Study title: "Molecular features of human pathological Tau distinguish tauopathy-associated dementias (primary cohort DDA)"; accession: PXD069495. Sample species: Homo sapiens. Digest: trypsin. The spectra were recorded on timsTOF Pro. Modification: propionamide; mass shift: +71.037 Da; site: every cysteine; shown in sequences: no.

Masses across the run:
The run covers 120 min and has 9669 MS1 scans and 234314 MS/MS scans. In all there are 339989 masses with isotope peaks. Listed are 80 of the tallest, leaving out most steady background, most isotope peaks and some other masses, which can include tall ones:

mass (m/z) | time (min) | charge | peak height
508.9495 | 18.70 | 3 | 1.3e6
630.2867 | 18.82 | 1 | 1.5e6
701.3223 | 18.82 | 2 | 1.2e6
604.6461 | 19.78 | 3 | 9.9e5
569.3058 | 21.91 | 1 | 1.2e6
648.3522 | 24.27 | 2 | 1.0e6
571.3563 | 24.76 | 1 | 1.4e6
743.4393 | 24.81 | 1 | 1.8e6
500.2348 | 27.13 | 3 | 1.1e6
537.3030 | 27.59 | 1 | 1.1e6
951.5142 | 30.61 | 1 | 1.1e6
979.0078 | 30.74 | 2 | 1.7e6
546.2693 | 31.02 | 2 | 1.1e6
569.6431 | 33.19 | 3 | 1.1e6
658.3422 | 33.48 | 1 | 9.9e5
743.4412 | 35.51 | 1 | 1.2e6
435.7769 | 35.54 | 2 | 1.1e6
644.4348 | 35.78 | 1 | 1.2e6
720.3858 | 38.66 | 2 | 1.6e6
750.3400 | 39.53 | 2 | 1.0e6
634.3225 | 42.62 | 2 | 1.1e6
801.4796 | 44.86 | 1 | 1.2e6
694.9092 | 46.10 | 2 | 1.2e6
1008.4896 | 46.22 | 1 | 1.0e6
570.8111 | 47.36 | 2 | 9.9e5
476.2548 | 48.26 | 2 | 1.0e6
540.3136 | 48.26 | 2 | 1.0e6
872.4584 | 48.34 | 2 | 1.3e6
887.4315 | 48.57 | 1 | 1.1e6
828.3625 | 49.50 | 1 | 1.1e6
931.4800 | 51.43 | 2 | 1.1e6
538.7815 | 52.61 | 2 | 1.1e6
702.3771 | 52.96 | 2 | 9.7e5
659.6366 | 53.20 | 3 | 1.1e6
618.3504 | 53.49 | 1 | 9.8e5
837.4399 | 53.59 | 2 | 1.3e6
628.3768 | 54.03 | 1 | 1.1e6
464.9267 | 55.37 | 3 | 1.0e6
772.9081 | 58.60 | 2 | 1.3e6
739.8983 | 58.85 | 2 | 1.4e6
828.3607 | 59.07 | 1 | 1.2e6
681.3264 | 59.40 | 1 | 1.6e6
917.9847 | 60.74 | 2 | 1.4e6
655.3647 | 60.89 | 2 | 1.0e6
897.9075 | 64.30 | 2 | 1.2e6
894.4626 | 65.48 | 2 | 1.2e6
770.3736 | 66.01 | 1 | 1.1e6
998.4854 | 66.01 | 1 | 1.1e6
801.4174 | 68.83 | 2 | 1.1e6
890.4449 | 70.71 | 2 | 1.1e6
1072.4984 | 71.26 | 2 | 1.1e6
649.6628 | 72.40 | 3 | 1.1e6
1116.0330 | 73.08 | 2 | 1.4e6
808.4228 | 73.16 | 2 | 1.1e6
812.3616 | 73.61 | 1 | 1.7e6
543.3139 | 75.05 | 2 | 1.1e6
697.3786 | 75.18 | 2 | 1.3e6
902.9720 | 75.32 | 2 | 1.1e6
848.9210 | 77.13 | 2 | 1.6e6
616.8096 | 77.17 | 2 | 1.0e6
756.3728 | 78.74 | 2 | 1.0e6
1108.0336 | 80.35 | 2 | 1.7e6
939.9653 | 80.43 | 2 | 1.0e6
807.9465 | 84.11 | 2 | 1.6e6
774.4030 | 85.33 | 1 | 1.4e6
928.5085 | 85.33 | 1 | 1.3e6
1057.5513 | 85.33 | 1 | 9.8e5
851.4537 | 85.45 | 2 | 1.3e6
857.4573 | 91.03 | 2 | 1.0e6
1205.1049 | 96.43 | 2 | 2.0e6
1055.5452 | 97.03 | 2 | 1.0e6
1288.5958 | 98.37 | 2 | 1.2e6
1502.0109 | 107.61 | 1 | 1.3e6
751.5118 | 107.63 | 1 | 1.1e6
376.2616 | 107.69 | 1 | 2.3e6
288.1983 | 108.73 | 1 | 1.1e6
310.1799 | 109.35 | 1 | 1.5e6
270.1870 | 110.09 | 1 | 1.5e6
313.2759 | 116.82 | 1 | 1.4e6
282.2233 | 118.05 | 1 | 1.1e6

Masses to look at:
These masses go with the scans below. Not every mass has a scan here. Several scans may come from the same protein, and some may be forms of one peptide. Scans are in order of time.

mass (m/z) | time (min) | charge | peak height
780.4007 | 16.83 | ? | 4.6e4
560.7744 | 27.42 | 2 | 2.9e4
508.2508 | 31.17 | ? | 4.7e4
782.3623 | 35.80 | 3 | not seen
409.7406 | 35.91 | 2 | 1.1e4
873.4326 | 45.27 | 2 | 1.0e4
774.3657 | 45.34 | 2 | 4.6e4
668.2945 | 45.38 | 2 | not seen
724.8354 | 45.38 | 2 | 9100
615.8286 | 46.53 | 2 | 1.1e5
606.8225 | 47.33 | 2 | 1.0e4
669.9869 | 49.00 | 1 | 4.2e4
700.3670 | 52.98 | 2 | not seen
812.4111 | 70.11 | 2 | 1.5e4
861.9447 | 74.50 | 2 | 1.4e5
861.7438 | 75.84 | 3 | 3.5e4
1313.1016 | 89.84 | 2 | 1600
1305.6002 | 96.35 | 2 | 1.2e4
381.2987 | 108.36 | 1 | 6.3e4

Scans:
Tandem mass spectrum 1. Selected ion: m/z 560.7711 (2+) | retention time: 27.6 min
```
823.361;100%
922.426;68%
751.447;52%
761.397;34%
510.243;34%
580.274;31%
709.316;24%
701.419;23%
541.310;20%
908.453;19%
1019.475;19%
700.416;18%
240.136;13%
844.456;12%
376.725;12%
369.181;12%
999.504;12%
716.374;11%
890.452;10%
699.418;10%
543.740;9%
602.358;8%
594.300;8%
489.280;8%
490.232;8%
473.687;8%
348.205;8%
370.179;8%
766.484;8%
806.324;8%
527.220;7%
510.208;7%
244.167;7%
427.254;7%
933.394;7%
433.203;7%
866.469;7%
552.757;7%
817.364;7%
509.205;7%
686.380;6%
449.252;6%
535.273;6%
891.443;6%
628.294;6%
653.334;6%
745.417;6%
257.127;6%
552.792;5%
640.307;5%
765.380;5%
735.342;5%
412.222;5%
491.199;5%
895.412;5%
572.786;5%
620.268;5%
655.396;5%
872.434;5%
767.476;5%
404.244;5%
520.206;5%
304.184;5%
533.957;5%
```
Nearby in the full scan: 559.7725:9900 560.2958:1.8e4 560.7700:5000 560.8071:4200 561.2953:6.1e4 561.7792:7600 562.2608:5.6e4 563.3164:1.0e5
Call: TPVNEFEER
Estimated probability: 99%
Labelled peaks:
- 433.203: y3
- 580.274: y4
- 709.316: y5
- 823.361: y6
- 922.426: y7
- 1019.475: y8
- 510.243: y8^2
- 412.222: b4
- 817.364: b7
- 806.324: y6-NH3
- 490.232: int. VNEF
- 520.206: int. NEFE

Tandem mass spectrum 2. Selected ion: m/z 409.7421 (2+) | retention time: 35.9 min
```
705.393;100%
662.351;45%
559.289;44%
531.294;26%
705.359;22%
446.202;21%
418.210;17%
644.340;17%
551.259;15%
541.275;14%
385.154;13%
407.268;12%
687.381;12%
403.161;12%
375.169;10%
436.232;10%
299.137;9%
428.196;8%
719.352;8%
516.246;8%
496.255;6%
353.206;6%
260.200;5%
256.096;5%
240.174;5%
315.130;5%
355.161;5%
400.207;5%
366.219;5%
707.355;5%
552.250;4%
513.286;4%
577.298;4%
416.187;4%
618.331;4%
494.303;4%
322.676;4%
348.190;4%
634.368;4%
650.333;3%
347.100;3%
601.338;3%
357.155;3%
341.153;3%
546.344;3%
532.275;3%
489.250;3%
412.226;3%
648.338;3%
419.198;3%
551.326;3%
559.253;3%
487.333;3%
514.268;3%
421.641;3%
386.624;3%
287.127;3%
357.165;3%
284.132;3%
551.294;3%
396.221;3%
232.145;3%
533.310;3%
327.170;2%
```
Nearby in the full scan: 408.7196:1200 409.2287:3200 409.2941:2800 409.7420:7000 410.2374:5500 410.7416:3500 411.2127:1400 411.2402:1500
Call: IAT(-h2o)GSFLK
Estimated probability: 85%
Labelled peaks:
- 260.200: y2
- 407.268: y3
- 494.303: y4
- 551.326: y5
- 634.368: y6
- 705.393: y7
- 353.206: y7^2
- 412.226: b5
- 559.289: b6
- 533.310: y5-H2O
- 687.381: y7-H2O
- 541.275: b6-H2O
- 240.174: a3
- 299.137: int. AT(-h2o)GS
- 375.169: int. T(-h2o)GSF

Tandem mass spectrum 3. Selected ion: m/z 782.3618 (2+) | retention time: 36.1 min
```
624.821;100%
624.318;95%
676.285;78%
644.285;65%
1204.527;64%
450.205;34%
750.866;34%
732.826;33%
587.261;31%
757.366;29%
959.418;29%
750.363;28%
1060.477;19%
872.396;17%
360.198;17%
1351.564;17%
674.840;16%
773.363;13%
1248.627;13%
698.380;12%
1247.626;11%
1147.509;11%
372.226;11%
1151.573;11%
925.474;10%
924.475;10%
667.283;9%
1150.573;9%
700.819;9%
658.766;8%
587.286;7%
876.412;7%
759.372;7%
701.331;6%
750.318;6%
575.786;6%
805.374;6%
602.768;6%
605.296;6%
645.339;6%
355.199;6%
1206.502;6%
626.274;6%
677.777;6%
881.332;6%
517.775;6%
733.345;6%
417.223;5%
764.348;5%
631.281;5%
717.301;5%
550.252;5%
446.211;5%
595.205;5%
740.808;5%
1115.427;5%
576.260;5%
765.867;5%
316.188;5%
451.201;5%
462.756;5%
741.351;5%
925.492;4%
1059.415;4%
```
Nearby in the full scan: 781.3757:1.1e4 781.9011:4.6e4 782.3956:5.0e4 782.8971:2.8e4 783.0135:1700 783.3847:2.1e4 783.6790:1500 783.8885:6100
Call: VLM(ox)GSTSDLGHCEK
Estimated probability: 99%
Labelled peaks:
- 450.205: y3
- 587.261: y4
- 644.285: y5
- 757.366: y6
- 872.396: y7
- 959.418: y8
- 1060.477: y9
- 1147.509: y10
- 1204.527: y11
- 602.768: y11^2
- 1351.564: y12
- 676.285: y12^2
- 732.826: y13^2
- 360.198: b3
- 417.223: b4
- 605.296: b6
- 626.274: y5-H2O
- 667.283: y12-H2O^2
- 587.286: b6-H2O
- 750.363: p-CH4SO^2
- 773.363: p-H2O^2
- 750.866: p-CH4SO^2 M+1

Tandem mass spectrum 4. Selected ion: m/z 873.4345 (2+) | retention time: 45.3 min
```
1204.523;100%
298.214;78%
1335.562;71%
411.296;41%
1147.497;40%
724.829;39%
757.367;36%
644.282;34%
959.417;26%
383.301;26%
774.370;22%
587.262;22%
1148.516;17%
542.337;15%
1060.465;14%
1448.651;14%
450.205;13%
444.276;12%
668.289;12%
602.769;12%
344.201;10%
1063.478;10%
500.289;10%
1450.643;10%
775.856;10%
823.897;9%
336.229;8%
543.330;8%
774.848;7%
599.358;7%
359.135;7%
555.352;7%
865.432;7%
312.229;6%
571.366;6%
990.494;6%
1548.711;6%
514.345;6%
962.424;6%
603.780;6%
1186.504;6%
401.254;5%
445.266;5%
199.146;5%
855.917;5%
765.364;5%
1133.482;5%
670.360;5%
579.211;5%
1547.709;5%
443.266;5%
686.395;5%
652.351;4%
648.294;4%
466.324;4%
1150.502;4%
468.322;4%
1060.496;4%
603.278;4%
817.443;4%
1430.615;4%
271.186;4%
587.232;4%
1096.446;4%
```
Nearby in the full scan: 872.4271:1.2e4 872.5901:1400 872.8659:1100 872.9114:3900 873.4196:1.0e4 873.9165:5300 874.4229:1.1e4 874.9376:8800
Compared with scan 3, the neutral mass is about 182.15 Da heavier. Shared peaks include that scan's y4, y5, y6, y8, y9, y10, y11 and y11^2. Shifted by that mass, divided by the ion's charge: that scan's b3 to 542.337 (b5 here), b4 to 599.358 (b6 here), y13^2 to 823.897 (y15^2 here).
Call: VVVLMGSTSDLGHCEK
Estimated probability: 99%
Labelled peaks:
- 450.205: y3
- 587.262: y4
- 644.282: y5
- 757.367: y6
- 959.417: y8
- 1060.465: y9
- 1147.497: y10
- 1204.523: y11
- 602.769: y11^2
- 1335.562: y12
- 668.289: y12^2
- 1448.651: y13
- 724.829: y13^2
- 1547.709: y14
- 774.370: y14^2
- 823.897: y15^2
- 199.146: b2
- 298.214: b3
- 411.296: b4
- 542.337: b5
- 599.358: b6
- 686.395: b7
- 1186.504: y11-H2O
- 1430.615: y13-H2O
- 765.364: y14-H2O^2
- 383.301: a4
- 514.345: a5
- 571.366: a6
- 312.229: int. VVL
- 344.201: int. VLM
- 443.266: int. VVLM
- 1548.711: y14 M+1

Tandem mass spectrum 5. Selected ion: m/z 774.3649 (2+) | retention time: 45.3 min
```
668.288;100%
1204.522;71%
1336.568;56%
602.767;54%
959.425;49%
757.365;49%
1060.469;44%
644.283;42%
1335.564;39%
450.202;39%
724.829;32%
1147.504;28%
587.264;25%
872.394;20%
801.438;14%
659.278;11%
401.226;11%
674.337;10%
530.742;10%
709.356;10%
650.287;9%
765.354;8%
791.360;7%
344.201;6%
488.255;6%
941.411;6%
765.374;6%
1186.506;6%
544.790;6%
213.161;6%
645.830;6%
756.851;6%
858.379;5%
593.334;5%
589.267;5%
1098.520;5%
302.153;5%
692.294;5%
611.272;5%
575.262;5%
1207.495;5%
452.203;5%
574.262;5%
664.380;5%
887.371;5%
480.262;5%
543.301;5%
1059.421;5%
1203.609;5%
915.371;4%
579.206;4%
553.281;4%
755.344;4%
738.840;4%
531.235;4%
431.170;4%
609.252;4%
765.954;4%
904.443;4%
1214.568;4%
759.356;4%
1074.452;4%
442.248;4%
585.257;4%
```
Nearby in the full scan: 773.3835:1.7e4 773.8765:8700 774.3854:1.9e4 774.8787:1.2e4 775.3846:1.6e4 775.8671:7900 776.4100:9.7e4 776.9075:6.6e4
Against scan 3, the neutral mass is about 15.99 Da lighter. The peaks in common include scan 3's y5, y6, y7, y8, y9, y10, y11 and y11^2. Shifted by that mass, divided by the ion's charge: scan 3's b3 to 344.201, b4 to 401.226, y12 to 1335.564, y12^2 to 668.288, y13^2 to 724.829.
Call: VLMGSTSDLGHCEK
Estimated probability: 99%
Labelled peaks:
- 450.202: y3
- 587.264: y4
- 644.283: y5
- 757.365: y6
- 872.394: y7
- 959.425: y8
- 1060.469: y9
- 530.742: y9^2
- 1147.504: y10
- 574.262: y10^2
- 1204.522: y11
- 602.767: y11^2
- 1335.564: y12
- 668.288: y12^2
- 724.829: y13^2
- 213.161: b2
- 344.201: b3
- 401.226: b4
- 488.255: b5
- 791.360: b8
- 904.443: b9
- 1098.520: b11
- 941.411: y8-H2O
- 1186.506: y11-H2O
- 659.278: y12-H2O^2
- 765.354: p-H2O^2
- 302.153: int. LMG
- 1336.568: y12 M+1

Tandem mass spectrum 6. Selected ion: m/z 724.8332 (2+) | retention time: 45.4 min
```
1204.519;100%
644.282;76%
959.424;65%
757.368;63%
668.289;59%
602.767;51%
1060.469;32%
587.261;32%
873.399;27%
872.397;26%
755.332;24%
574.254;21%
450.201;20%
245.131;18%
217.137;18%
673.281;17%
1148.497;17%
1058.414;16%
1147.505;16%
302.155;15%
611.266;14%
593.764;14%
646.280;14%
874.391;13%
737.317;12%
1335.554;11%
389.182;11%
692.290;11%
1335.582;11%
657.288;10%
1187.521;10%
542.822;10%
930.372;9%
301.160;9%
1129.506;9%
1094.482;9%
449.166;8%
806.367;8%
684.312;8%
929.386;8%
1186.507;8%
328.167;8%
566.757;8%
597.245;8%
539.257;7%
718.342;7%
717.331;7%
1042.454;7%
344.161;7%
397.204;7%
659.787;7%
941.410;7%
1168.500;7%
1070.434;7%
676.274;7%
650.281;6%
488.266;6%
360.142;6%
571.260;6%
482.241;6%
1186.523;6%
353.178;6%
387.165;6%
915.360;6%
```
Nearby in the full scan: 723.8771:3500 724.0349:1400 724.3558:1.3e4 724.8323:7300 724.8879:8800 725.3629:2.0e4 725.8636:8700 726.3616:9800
Against scan 5, the neutral mass is about 99.06 Da lighter. Shared peaks include scan 5's y8, y9, y10, y10^2, y11, y11^2, y12 and y12^2. Moved by the same mass: that scan's b3 to 245.131 (b2 here), b4 to 302.155 (b3 here), b5 to 389.182 (b4 here), b8 to 692.290 (b7 here).
Call: LMGSTSDLGHCEK
Estimated probability: 99%
Labelled peaks:
- 450.201: y3
- 587.261: y4
- 644.282: y5
- 757.368: y6
- 872.397: y7
- 959.424: y8
- 1060.469: y9
- 1147.505: y10
- 574.254: y10^2
- 1204.519: y11
- 602.767: y11^2
- 1335.554: y12
- 668.289: y12^2
- 245.131: b2
- 302.155: b3
- 389.182: b4
- 692.290: b7
- 941.410: y8-H2O
- 1042.454: y9-H2O
- 1129.506: y10-H2O
- 1186.523: y11-H2O
- 593.764: y11-H2O^2
- 217.137: a2
- 873.399: y7 M+1

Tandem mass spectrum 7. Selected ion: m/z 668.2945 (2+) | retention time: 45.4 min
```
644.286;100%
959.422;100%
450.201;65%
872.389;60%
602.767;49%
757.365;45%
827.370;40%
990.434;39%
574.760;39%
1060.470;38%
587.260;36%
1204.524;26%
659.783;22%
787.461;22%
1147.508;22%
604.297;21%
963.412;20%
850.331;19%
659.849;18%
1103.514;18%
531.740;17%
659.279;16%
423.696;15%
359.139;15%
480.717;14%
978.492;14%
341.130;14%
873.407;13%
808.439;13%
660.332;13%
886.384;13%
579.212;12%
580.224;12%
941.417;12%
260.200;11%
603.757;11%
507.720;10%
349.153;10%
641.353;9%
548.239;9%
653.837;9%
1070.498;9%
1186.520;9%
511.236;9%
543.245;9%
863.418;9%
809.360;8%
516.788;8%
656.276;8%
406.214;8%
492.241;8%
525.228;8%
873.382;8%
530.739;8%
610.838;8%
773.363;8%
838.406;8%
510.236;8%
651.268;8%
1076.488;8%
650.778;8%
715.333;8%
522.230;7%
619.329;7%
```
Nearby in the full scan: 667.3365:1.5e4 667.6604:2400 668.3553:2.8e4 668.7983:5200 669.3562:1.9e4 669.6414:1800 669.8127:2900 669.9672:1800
Compared with scan 6, the neutral mass is about 113.08 Da lighter. Recurring here: that scan's y5, y6, y7, y8, y9, y10, y11 and y11^2. Shifted by that mass: scan 6's b7 to 579.212 (b6 here).
Call: MGSTSDLGHCEK
Estimated probability: 99%
Labelled peaks:
- 450.201: y3
- 587.260: y4
- 644.286: y5
- 757.365: y6
- 872.389: y7
- 959.422: y8
- 1060.470: y9
- 530.739: y9^2
- 1147.508: y10
- 1204.524: y11
- 602.767: y11^2
- 579.212: b6
- 941.417: y8-H2O
- 522.230: y9-NH3^2
- 1186.520: y11-H2O
- 359.139: b4-H2O
- 659.279: p-H2O^2
- 659.783: p-H2O^2 M+1

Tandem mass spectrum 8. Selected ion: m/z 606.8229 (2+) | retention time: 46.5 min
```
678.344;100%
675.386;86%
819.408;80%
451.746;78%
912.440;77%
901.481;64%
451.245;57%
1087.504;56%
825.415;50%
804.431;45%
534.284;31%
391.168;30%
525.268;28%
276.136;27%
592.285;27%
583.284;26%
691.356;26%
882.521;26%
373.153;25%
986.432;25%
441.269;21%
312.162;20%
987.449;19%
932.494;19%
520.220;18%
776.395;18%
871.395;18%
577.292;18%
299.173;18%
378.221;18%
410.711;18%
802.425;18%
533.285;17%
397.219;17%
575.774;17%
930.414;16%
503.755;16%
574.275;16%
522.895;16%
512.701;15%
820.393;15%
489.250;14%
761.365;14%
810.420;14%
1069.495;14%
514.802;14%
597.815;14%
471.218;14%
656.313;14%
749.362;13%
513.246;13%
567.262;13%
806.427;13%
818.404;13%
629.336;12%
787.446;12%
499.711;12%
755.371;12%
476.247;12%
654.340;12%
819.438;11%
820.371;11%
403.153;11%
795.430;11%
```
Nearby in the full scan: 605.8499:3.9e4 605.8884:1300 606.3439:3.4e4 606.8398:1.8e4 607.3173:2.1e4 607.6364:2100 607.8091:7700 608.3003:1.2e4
Call: (pyro)-EVTPEGLQMVK
Estimated probability: 30%
Labelled peaks:
- 675.386: y6
- 804.431: y7
- 901.481: y8
- 451.245: y8^2
- 818.404: b8-H2O
- 597.815: p-H2O^2

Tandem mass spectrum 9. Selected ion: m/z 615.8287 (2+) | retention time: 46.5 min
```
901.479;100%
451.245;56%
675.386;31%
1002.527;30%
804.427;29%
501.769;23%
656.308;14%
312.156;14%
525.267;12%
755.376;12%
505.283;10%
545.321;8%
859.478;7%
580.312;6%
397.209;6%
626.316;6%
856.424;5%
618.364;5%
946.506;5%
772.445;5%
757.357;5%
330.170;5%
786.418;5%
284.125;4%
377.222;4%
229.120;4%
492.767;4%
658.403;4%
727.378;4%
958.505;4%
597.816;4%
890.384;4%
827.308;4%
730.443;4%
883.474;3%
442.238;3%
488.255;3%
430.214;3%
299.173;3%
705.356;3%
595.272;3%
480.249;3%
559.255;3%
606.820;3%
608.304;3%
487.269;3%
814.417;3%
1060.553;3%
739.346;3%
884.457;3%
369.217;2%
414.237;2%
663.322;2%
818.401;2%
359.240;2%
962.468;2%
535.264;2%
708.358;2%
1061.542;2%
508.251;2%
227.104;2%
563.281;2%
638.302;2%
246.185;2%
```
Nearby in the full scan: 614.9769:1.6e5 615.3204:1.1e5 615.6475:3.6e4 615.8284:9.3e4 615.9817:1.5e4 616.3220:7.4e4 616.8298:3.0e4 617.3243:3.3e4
Call: EVTPEGLQMVK
Estimated probability: 99%
Labelled peaks:
- 246.185: y2
- 377.222: y3
- 505.283: y4
- 618.364: y5
- 675.386: y6
- 804.427: y7
- 901.479: y8
- 451.245: y8^2
- 1002.527: y9
- 501.769: y9^2
- 229.120: b2
- 330.170: b3
- 487.269: y4-H2O
- 488.255: y4-NH3
- 786.418: y7-H2O
- 883.474: y8-H2O
- 884.457: y8-NH3
- 442.238: y8-H2O^2
- 492.767: y9-H2O^2
- 312.156: b3-H2O
- 595.272: b6-H2O
- 708.358: b7-H2O
- 606.820: p-H2O^2
- 227.104: int. PE
- 284.125: int. PEG
- 299.173: int. GLQ
- 397.209: int. PEGL
- 430.214: int. GLQM
- 525.267: int. PEGLQ
- 656.308: int. PEGLQM

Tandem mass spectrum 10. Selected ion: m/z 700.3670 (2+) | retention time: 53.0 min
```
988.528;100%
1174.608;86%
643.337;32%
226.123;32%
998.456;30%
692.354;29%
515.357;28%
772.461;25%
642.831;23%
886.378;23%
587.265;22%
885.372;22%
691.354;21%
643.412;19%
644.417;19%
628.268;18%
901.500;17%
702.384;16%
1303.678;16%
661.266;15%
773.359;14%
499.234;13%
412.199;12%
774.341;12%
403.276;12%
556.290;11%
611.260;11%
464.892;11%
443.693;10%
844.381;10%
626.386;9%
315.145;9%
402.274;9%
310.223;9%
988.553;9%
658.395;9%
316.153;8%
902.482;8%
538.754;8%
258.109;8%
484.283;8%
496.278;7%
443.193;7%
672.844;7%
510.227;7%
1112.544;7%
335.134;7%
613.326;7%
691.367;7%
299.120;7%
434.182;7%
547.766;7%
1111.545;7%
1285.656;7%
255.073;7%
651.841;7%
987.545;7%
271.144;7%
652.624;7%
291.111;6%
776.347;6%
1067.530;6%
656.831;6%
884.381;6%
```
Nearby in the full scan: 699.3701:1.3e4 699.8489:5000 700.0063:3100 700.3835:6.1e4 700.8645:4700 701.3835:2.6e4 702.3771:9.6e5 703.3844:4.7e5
Call: PQWSEEQLIAAK
Estimated probability: 99%
Labelled peaks:
- 402.274: y4
- 515.357: y5
- 643.412: y6
- 772.461: y7
- 901.500: y8
- 988.528: y9
- 1174.608: y10
- 651.841: y11^2
- 226.123: b2
- 412.199: b3
- 499.234: b4
- 628.268: b5
- 885.372: b7
- 998.456: b8
- 1111.545: b9
- 626.386: y6-NH3
- 1285.656: y11-NH3
- 642.831: y11-H2O^2
- 643.337: y11-NH3^2
- 691.354: p-H2O^2
- 258.109: int. EQ
- 315.145: int. QW
- 886.378: b7 M+1
- 1112.544: b9 M+1

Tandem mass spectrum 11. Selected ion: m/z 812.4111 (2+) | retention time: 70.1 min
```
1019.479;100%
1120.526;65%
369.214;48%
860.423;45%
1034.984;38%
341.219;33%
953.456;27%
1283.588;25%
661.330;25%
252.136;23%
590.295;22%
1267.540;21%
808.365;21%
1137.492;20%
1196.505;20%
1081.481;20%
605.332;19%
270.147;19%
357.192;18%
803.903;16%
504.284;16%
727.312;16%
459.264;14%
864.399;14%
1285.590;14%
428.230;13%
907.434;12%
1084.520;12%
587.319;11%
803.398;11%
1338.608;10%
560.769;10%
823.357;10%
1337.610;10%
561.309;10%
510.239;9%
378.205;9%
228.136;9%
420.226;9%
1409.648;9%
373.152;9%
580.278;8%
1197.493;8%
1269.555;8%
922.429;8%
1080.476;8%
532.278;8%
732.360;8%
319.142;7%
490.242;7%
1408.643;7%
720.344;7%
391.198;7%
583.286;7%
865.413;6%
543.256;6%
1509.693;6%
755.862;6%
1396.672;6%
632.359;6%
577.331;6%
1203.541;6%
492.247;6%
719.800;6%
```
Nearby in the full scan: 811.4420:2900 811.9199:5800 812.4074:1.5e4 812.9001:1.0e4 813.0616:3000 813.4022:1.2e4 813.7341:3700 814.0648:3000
Against scan 1, this peptide measures about 503.28 Da heavier. Recurring here: that scan's y4, y6, y7, y8 and y8^2.
Call: LNLYTPVNEFEER
Estimated probability: 99%
Labelled peaks:
- 580.278: y4
- 823.357: y6
- 922.429: y7
- 1019.479: y8
- 510.239: y8^2
- 1120.526: y9
- 560.769: y9^2
- 1283.588: y10
- 1396.672: y11
- 755.862: y12^2
- 228.136: b2
- 341.219: b3
- 504.284: b4
- 605.332: b5
- 587.319: b5-H2O
- 577.331: a5
- 803.398: p-H2O^2
- 803.903: p-NH3^2
- 378.205: int. LYT
- 391.198: int. NLY
- 492.247: int. NLYT

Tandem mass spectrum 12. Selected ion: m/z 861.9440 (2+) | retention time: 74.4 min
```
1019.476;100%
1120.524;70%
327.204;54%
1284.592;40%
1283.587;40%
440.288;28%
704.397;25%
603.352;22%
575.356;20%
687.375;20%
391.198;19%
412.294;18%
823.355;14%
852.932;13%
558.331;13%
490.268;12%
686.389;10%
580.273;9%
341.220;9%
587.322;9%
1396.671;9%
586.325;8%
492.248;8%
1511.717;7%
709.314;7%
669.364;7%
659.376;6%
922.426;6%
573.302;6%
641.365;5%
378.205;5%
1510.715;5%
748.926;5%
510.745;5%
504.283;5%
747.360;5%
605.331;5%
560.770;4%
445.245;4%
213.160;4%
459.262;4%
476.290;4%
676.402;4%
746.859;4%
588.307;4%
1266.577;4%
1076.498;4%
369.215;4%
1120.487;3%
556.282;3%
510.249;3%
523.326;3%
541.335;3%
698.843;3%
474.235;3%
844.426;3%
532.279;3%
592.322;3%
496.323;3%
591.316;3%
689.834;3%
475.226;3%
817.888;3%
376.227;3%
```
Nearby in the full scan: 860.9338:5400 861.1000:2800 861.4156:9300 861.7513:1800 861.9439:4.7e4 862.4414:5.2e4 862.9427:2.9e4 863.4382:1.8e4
Against scan 11, this peptide measures about 99.07 Da heavier. Recurring here: scan 11's y6, y7, y8, y8^2, y9, y9^2, y10 and y11. Moved by the same mass: that scan's b2 to 327.204 (b3 here), b3 to 440.288 (b4 here), b4 to 603.352 (b5 here), b5 to 704.397 (b6 here).
Call: VLNLYTPVNEFEER
Estimated probability: 99%
Labelled peaks:
- 580.273: y4
- 709.314: y5
- 823.355: y6
- 922.426: y7
- 1019.476: y8
- 510.249: y8^2
- 1120.524: y9
- 560.770: y9^2
- 1283.587: y10
- 1396.671: y11
- 698.843: y11^2
- 1510.715: y12
- 213.160: b2
- 327.204: b3
- 440.288: b4
- 603.352: b5
- 704.397: b6
- 1266.577: y10-NH3
- 689.834: y11-H2O^2
- 746.859: y12-H2O^2
- 747.360: y12-NH3^2
- 586.325: b5-NH3
- 686.389: b6-H2O
- 687.375: b6-NH3
- 412.294: a4
- 575.356: a5
- 676.402: a6
- 852.932: p-H2O^2
- 341.220: int. LNL
- 378.205: int. LYT
- 391.198: int. NLY
- 492.248: int. NLYT
- 504.283: int. LNLY
- 1284.592: y10 M+1
- 1511.717: y12 M+1

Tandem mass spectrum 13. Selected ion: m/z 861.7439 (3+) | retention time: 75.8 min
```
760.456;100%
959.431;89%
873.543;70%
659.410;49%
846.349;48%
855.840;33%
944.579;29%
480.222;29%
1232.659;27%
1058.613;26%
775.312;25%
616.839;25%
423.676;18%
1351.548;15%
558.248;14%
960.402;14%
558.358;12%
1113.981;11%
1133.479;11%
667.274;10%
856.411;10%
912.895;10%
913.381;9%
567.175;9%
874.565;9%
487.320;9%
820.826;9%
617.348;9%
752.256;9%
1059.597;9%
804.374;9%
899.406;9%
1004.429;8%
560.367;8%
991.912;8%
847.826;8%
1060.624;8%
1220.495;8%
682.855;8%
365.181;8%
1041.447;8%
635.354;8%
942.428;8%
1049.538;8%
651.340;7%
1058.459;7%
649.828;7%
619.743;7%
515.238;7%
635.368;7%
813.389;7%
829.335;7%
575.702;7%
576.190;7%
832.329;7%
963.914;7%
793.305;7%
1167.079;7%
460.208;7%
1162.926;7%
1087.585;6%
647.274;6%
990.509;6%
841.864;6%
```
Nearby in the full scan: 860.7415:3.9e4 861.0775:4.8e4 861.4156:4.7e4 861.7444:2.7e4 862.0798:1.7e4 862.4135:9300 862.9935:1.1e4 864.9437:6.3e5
Call: KTDDDAEAICSMCNALTTAQIVK
Estimated probability: 99%
Labelled peaks:
- 487.320: y4
- 558.358: y5
- 659.410: y6
- 760.456: y7
- 873.543: y8
- 944.579: y9
- 1058.613: y10
- 1232.659: y11
- 616.839: y11^2
- 460.208: b4
- 775.312: b7
- 846.349: b8
- 423.676: b8^2
- 959.431: b9
- 480.222: b9^2
- 1133.479: b10
- 1220.495: b11
- 1351.548: b12
- 855.840: b15^2
- 804.374: y14-NH3^2
- 829.335: b8-NH3
- 667.274: b12-H2O^2
- 1004.429: b18-H2O^2
- 567.175: int. CSMC

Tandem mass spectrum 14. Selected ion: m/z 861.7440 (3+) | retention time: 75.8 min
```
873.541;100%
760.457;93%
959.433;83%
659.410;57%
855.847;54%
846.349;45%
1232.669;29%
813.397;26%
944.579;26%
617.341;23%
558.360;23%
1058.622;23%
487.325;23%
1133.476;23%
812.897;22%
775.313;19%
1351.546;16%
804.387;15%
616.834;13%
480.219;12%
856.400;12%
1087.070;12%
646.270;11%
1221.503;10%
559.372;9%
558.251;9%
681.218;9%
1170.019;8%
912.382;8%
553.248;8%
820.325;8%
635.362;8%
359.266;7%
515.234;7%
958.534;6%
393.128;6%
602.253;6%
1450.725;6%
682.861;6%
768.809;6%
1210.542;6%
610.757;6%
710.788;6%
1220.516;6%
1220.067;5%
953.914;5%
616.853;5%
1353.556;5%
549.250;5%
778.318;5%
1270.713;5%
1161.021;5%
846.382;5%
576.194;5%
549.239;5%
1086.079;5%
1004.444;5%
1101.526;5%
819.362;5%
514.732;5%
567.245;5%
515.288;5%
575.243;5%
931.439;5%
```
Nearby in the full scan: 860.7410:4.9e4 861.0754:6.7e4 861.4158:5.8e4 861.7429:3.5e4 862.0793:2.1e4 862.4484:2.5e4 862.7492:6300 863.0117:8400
The same precursor as scan 13 and at about the same time. Recurring here: scan 13's y5, y6, y7, y8, y9, y10, y11 and y11^2.
Call: KTDDDAEAICSMCNALTTAQIVK
Estimated probability: 99%
Labelled peaks:
- 359.266: y3
- 487.325: y4
- 558.360: y5
- 659.410: y6
- 760.457: y7
- 873.541: y8
- 944.579: y9
- 1058.622: y10
- 1232.669: y11
- 616.834: y11^2
- 812.897: y14^2
- 646.270: b6
- 775.313: b7
- 846.349: b8
- 959.433: b9
- 480.219: b9^2
- 1133.476: b10
- 567.245: b10^2
- 1220.516: b11
- 610.757: b11^2
- 1351.546: b12
- 820.325: b14^2
- 855.847: b15^2
- 912.382: b16^2
- 804.387: y14-NH3^2
- 602.253: b11-NH3^2
- 953.914: b17-H2O^2
- 1161.021: b21-NH3^2
- 1210.542: b22-NH3^2
- 931.439: a9
- 393.128: int. CSM
- 813.397: y14^2 M+1

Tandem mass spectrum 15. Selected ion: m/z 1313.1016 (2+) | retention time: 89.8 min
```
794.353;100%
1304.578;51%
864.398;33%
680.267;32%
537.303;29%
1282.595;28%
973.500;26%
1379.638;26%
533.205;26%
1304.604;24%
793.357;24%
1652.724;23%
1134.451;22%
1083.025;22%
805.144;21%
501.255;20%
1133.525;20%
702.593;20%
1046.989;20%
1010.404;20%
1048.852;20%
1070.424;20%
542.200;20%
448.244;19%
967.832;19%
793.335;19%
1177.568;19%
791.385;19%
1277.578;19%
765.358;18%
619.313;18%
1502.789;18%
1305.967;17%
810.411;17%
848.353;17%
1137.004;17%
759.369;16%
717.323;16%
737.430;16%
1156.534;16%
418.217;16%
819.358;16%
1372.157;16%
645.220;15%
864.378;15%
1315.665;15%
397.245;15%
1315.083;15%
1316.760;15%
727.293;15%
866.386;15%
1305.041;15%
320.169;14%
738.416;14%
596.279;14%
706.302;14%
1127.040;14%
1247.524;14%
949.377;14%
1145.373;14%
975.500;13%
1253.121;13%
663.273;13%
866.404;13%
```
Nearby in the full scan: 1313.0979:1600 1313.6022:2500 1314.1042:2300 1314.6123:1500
Call: CGETAFIAPQCEM(ox)IPIEWVCR
Estimated probability: 90%
Labelled peaks:
- 448.244: y3
- 973.500: y7
- 533.205: b5
- 680.267: b6
- 793.357: b7
- 864.398: b8
- 1652.724: b14
- 1304.578: p-NH3^2

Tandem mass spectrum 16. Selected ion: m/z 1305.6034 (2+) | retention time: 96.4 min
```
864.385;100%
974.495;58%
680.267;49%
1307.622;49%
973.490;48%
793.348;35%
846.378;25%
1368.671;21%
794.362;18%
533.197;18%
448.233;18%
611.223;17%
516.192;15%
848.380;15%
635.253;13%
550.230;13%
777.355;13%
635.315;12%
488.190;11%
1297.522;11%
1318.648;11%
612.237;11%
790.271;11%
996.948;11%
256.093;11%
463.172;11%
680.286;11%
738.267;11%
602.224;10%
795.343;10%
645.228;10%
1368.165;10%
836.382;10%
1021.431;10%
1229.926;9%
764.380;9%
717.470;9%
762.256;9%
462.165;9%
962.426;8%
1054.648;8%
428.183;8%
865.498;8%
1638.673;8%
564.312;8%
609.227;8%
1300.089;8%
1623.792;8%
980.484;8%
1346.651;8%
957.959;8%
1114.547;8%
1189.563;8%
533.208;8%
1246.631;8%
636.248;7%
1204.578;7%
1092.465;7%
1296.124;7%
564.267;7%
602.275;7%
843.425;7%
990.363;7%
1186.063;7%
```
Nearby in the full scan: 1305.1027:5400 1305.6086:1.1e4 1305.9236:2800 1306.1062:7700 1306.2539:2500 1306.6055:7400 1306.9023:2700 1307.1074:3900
Call: CGETAFIAPQCEMIPIEWVCR at M+1
Estimated probability: 75%
Alternative assignments: CGETAFIAPQ(deam)CEMIPIEWVCR 15%
The extra dalton could be deamidation or an isotope peak.
Labelled peaks (best match):
- 448.233: y3
- 973.490: y7
- 1346.651: y10
- 1189.563: y19^2
- 462.165: b4
- 533.208: b5
- 680.267: b6
- 793.348: b7
- 864.385: b8
- 846.378: b8-H2O
- 974.495: y7 M+1

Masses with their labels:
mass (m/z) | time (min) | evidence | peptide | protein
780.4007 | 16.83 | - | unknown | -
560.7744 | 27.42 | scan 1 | TPVNEFEER | MYO5A
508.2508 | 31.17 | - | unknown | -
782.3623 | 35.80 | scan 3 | VLM(ox)GSTSDLGHCEK | PAICS
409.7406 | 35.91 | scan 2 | IAT(-h2o)GSFLK | PAICS
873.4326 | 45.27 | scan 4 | VVVLMGSTSDLGHCEK | PAICS
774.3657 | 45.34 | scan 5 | VLMGSTSDLGHCEK | PAICS
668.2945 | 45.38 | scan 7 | MGSTSDLGHCEK | PAICS
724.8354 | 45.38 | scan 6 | LMGSTSDLGHCEK | PAICS
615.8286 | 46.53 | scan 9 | EVTPEGLQMVK | PAICS
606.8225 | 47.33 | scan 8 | (pyro)-EVTPEGLQMVK (only a guess) | PAICS, if the peptide is right
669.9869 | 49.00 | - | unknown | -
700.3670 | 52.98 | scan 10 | PQWSEEQLIAAK | PAICS
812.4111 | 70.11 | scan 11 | LNLYTPVNEFEER | MYO5A
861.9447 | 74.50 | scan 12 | VLNLYTPVNEFEER | MYO5A
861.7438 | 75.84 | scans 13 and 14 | KTDDDAEAICSMCNALTTAQIVK | MYO5A
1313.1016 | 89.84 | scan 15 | CGETAFIAPQCEM(ox)IPIEWVCR | PAICS
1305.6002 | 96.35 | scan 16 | CGETAFIAPQCEMIPIEWVCR at M+1 (uncertain) | PAICS
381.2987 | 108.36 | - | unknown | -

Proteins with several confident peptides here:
- Scans 1, 11, 12, 13 and 14: 4 peptides of Unconventional myosin-Va (MYO5A, Q9Y4I1). These scans cover residues 1759-1795 of its 1855 residues.
- Scans 2, 3, 4, 5, 6, 7, 9, 10, 15 and 16: 8 peptides of Bifunctional phosphoribosylaminoimidazole carboxylase/phosphoribosylaminoimidazole succinocarboxamide synthetase (PAICS, P22234). These scans cover residues 81-101, 103-110, 138-149, 236-246 and 268-283 of its 425 residues. Scan 8 may belong here too.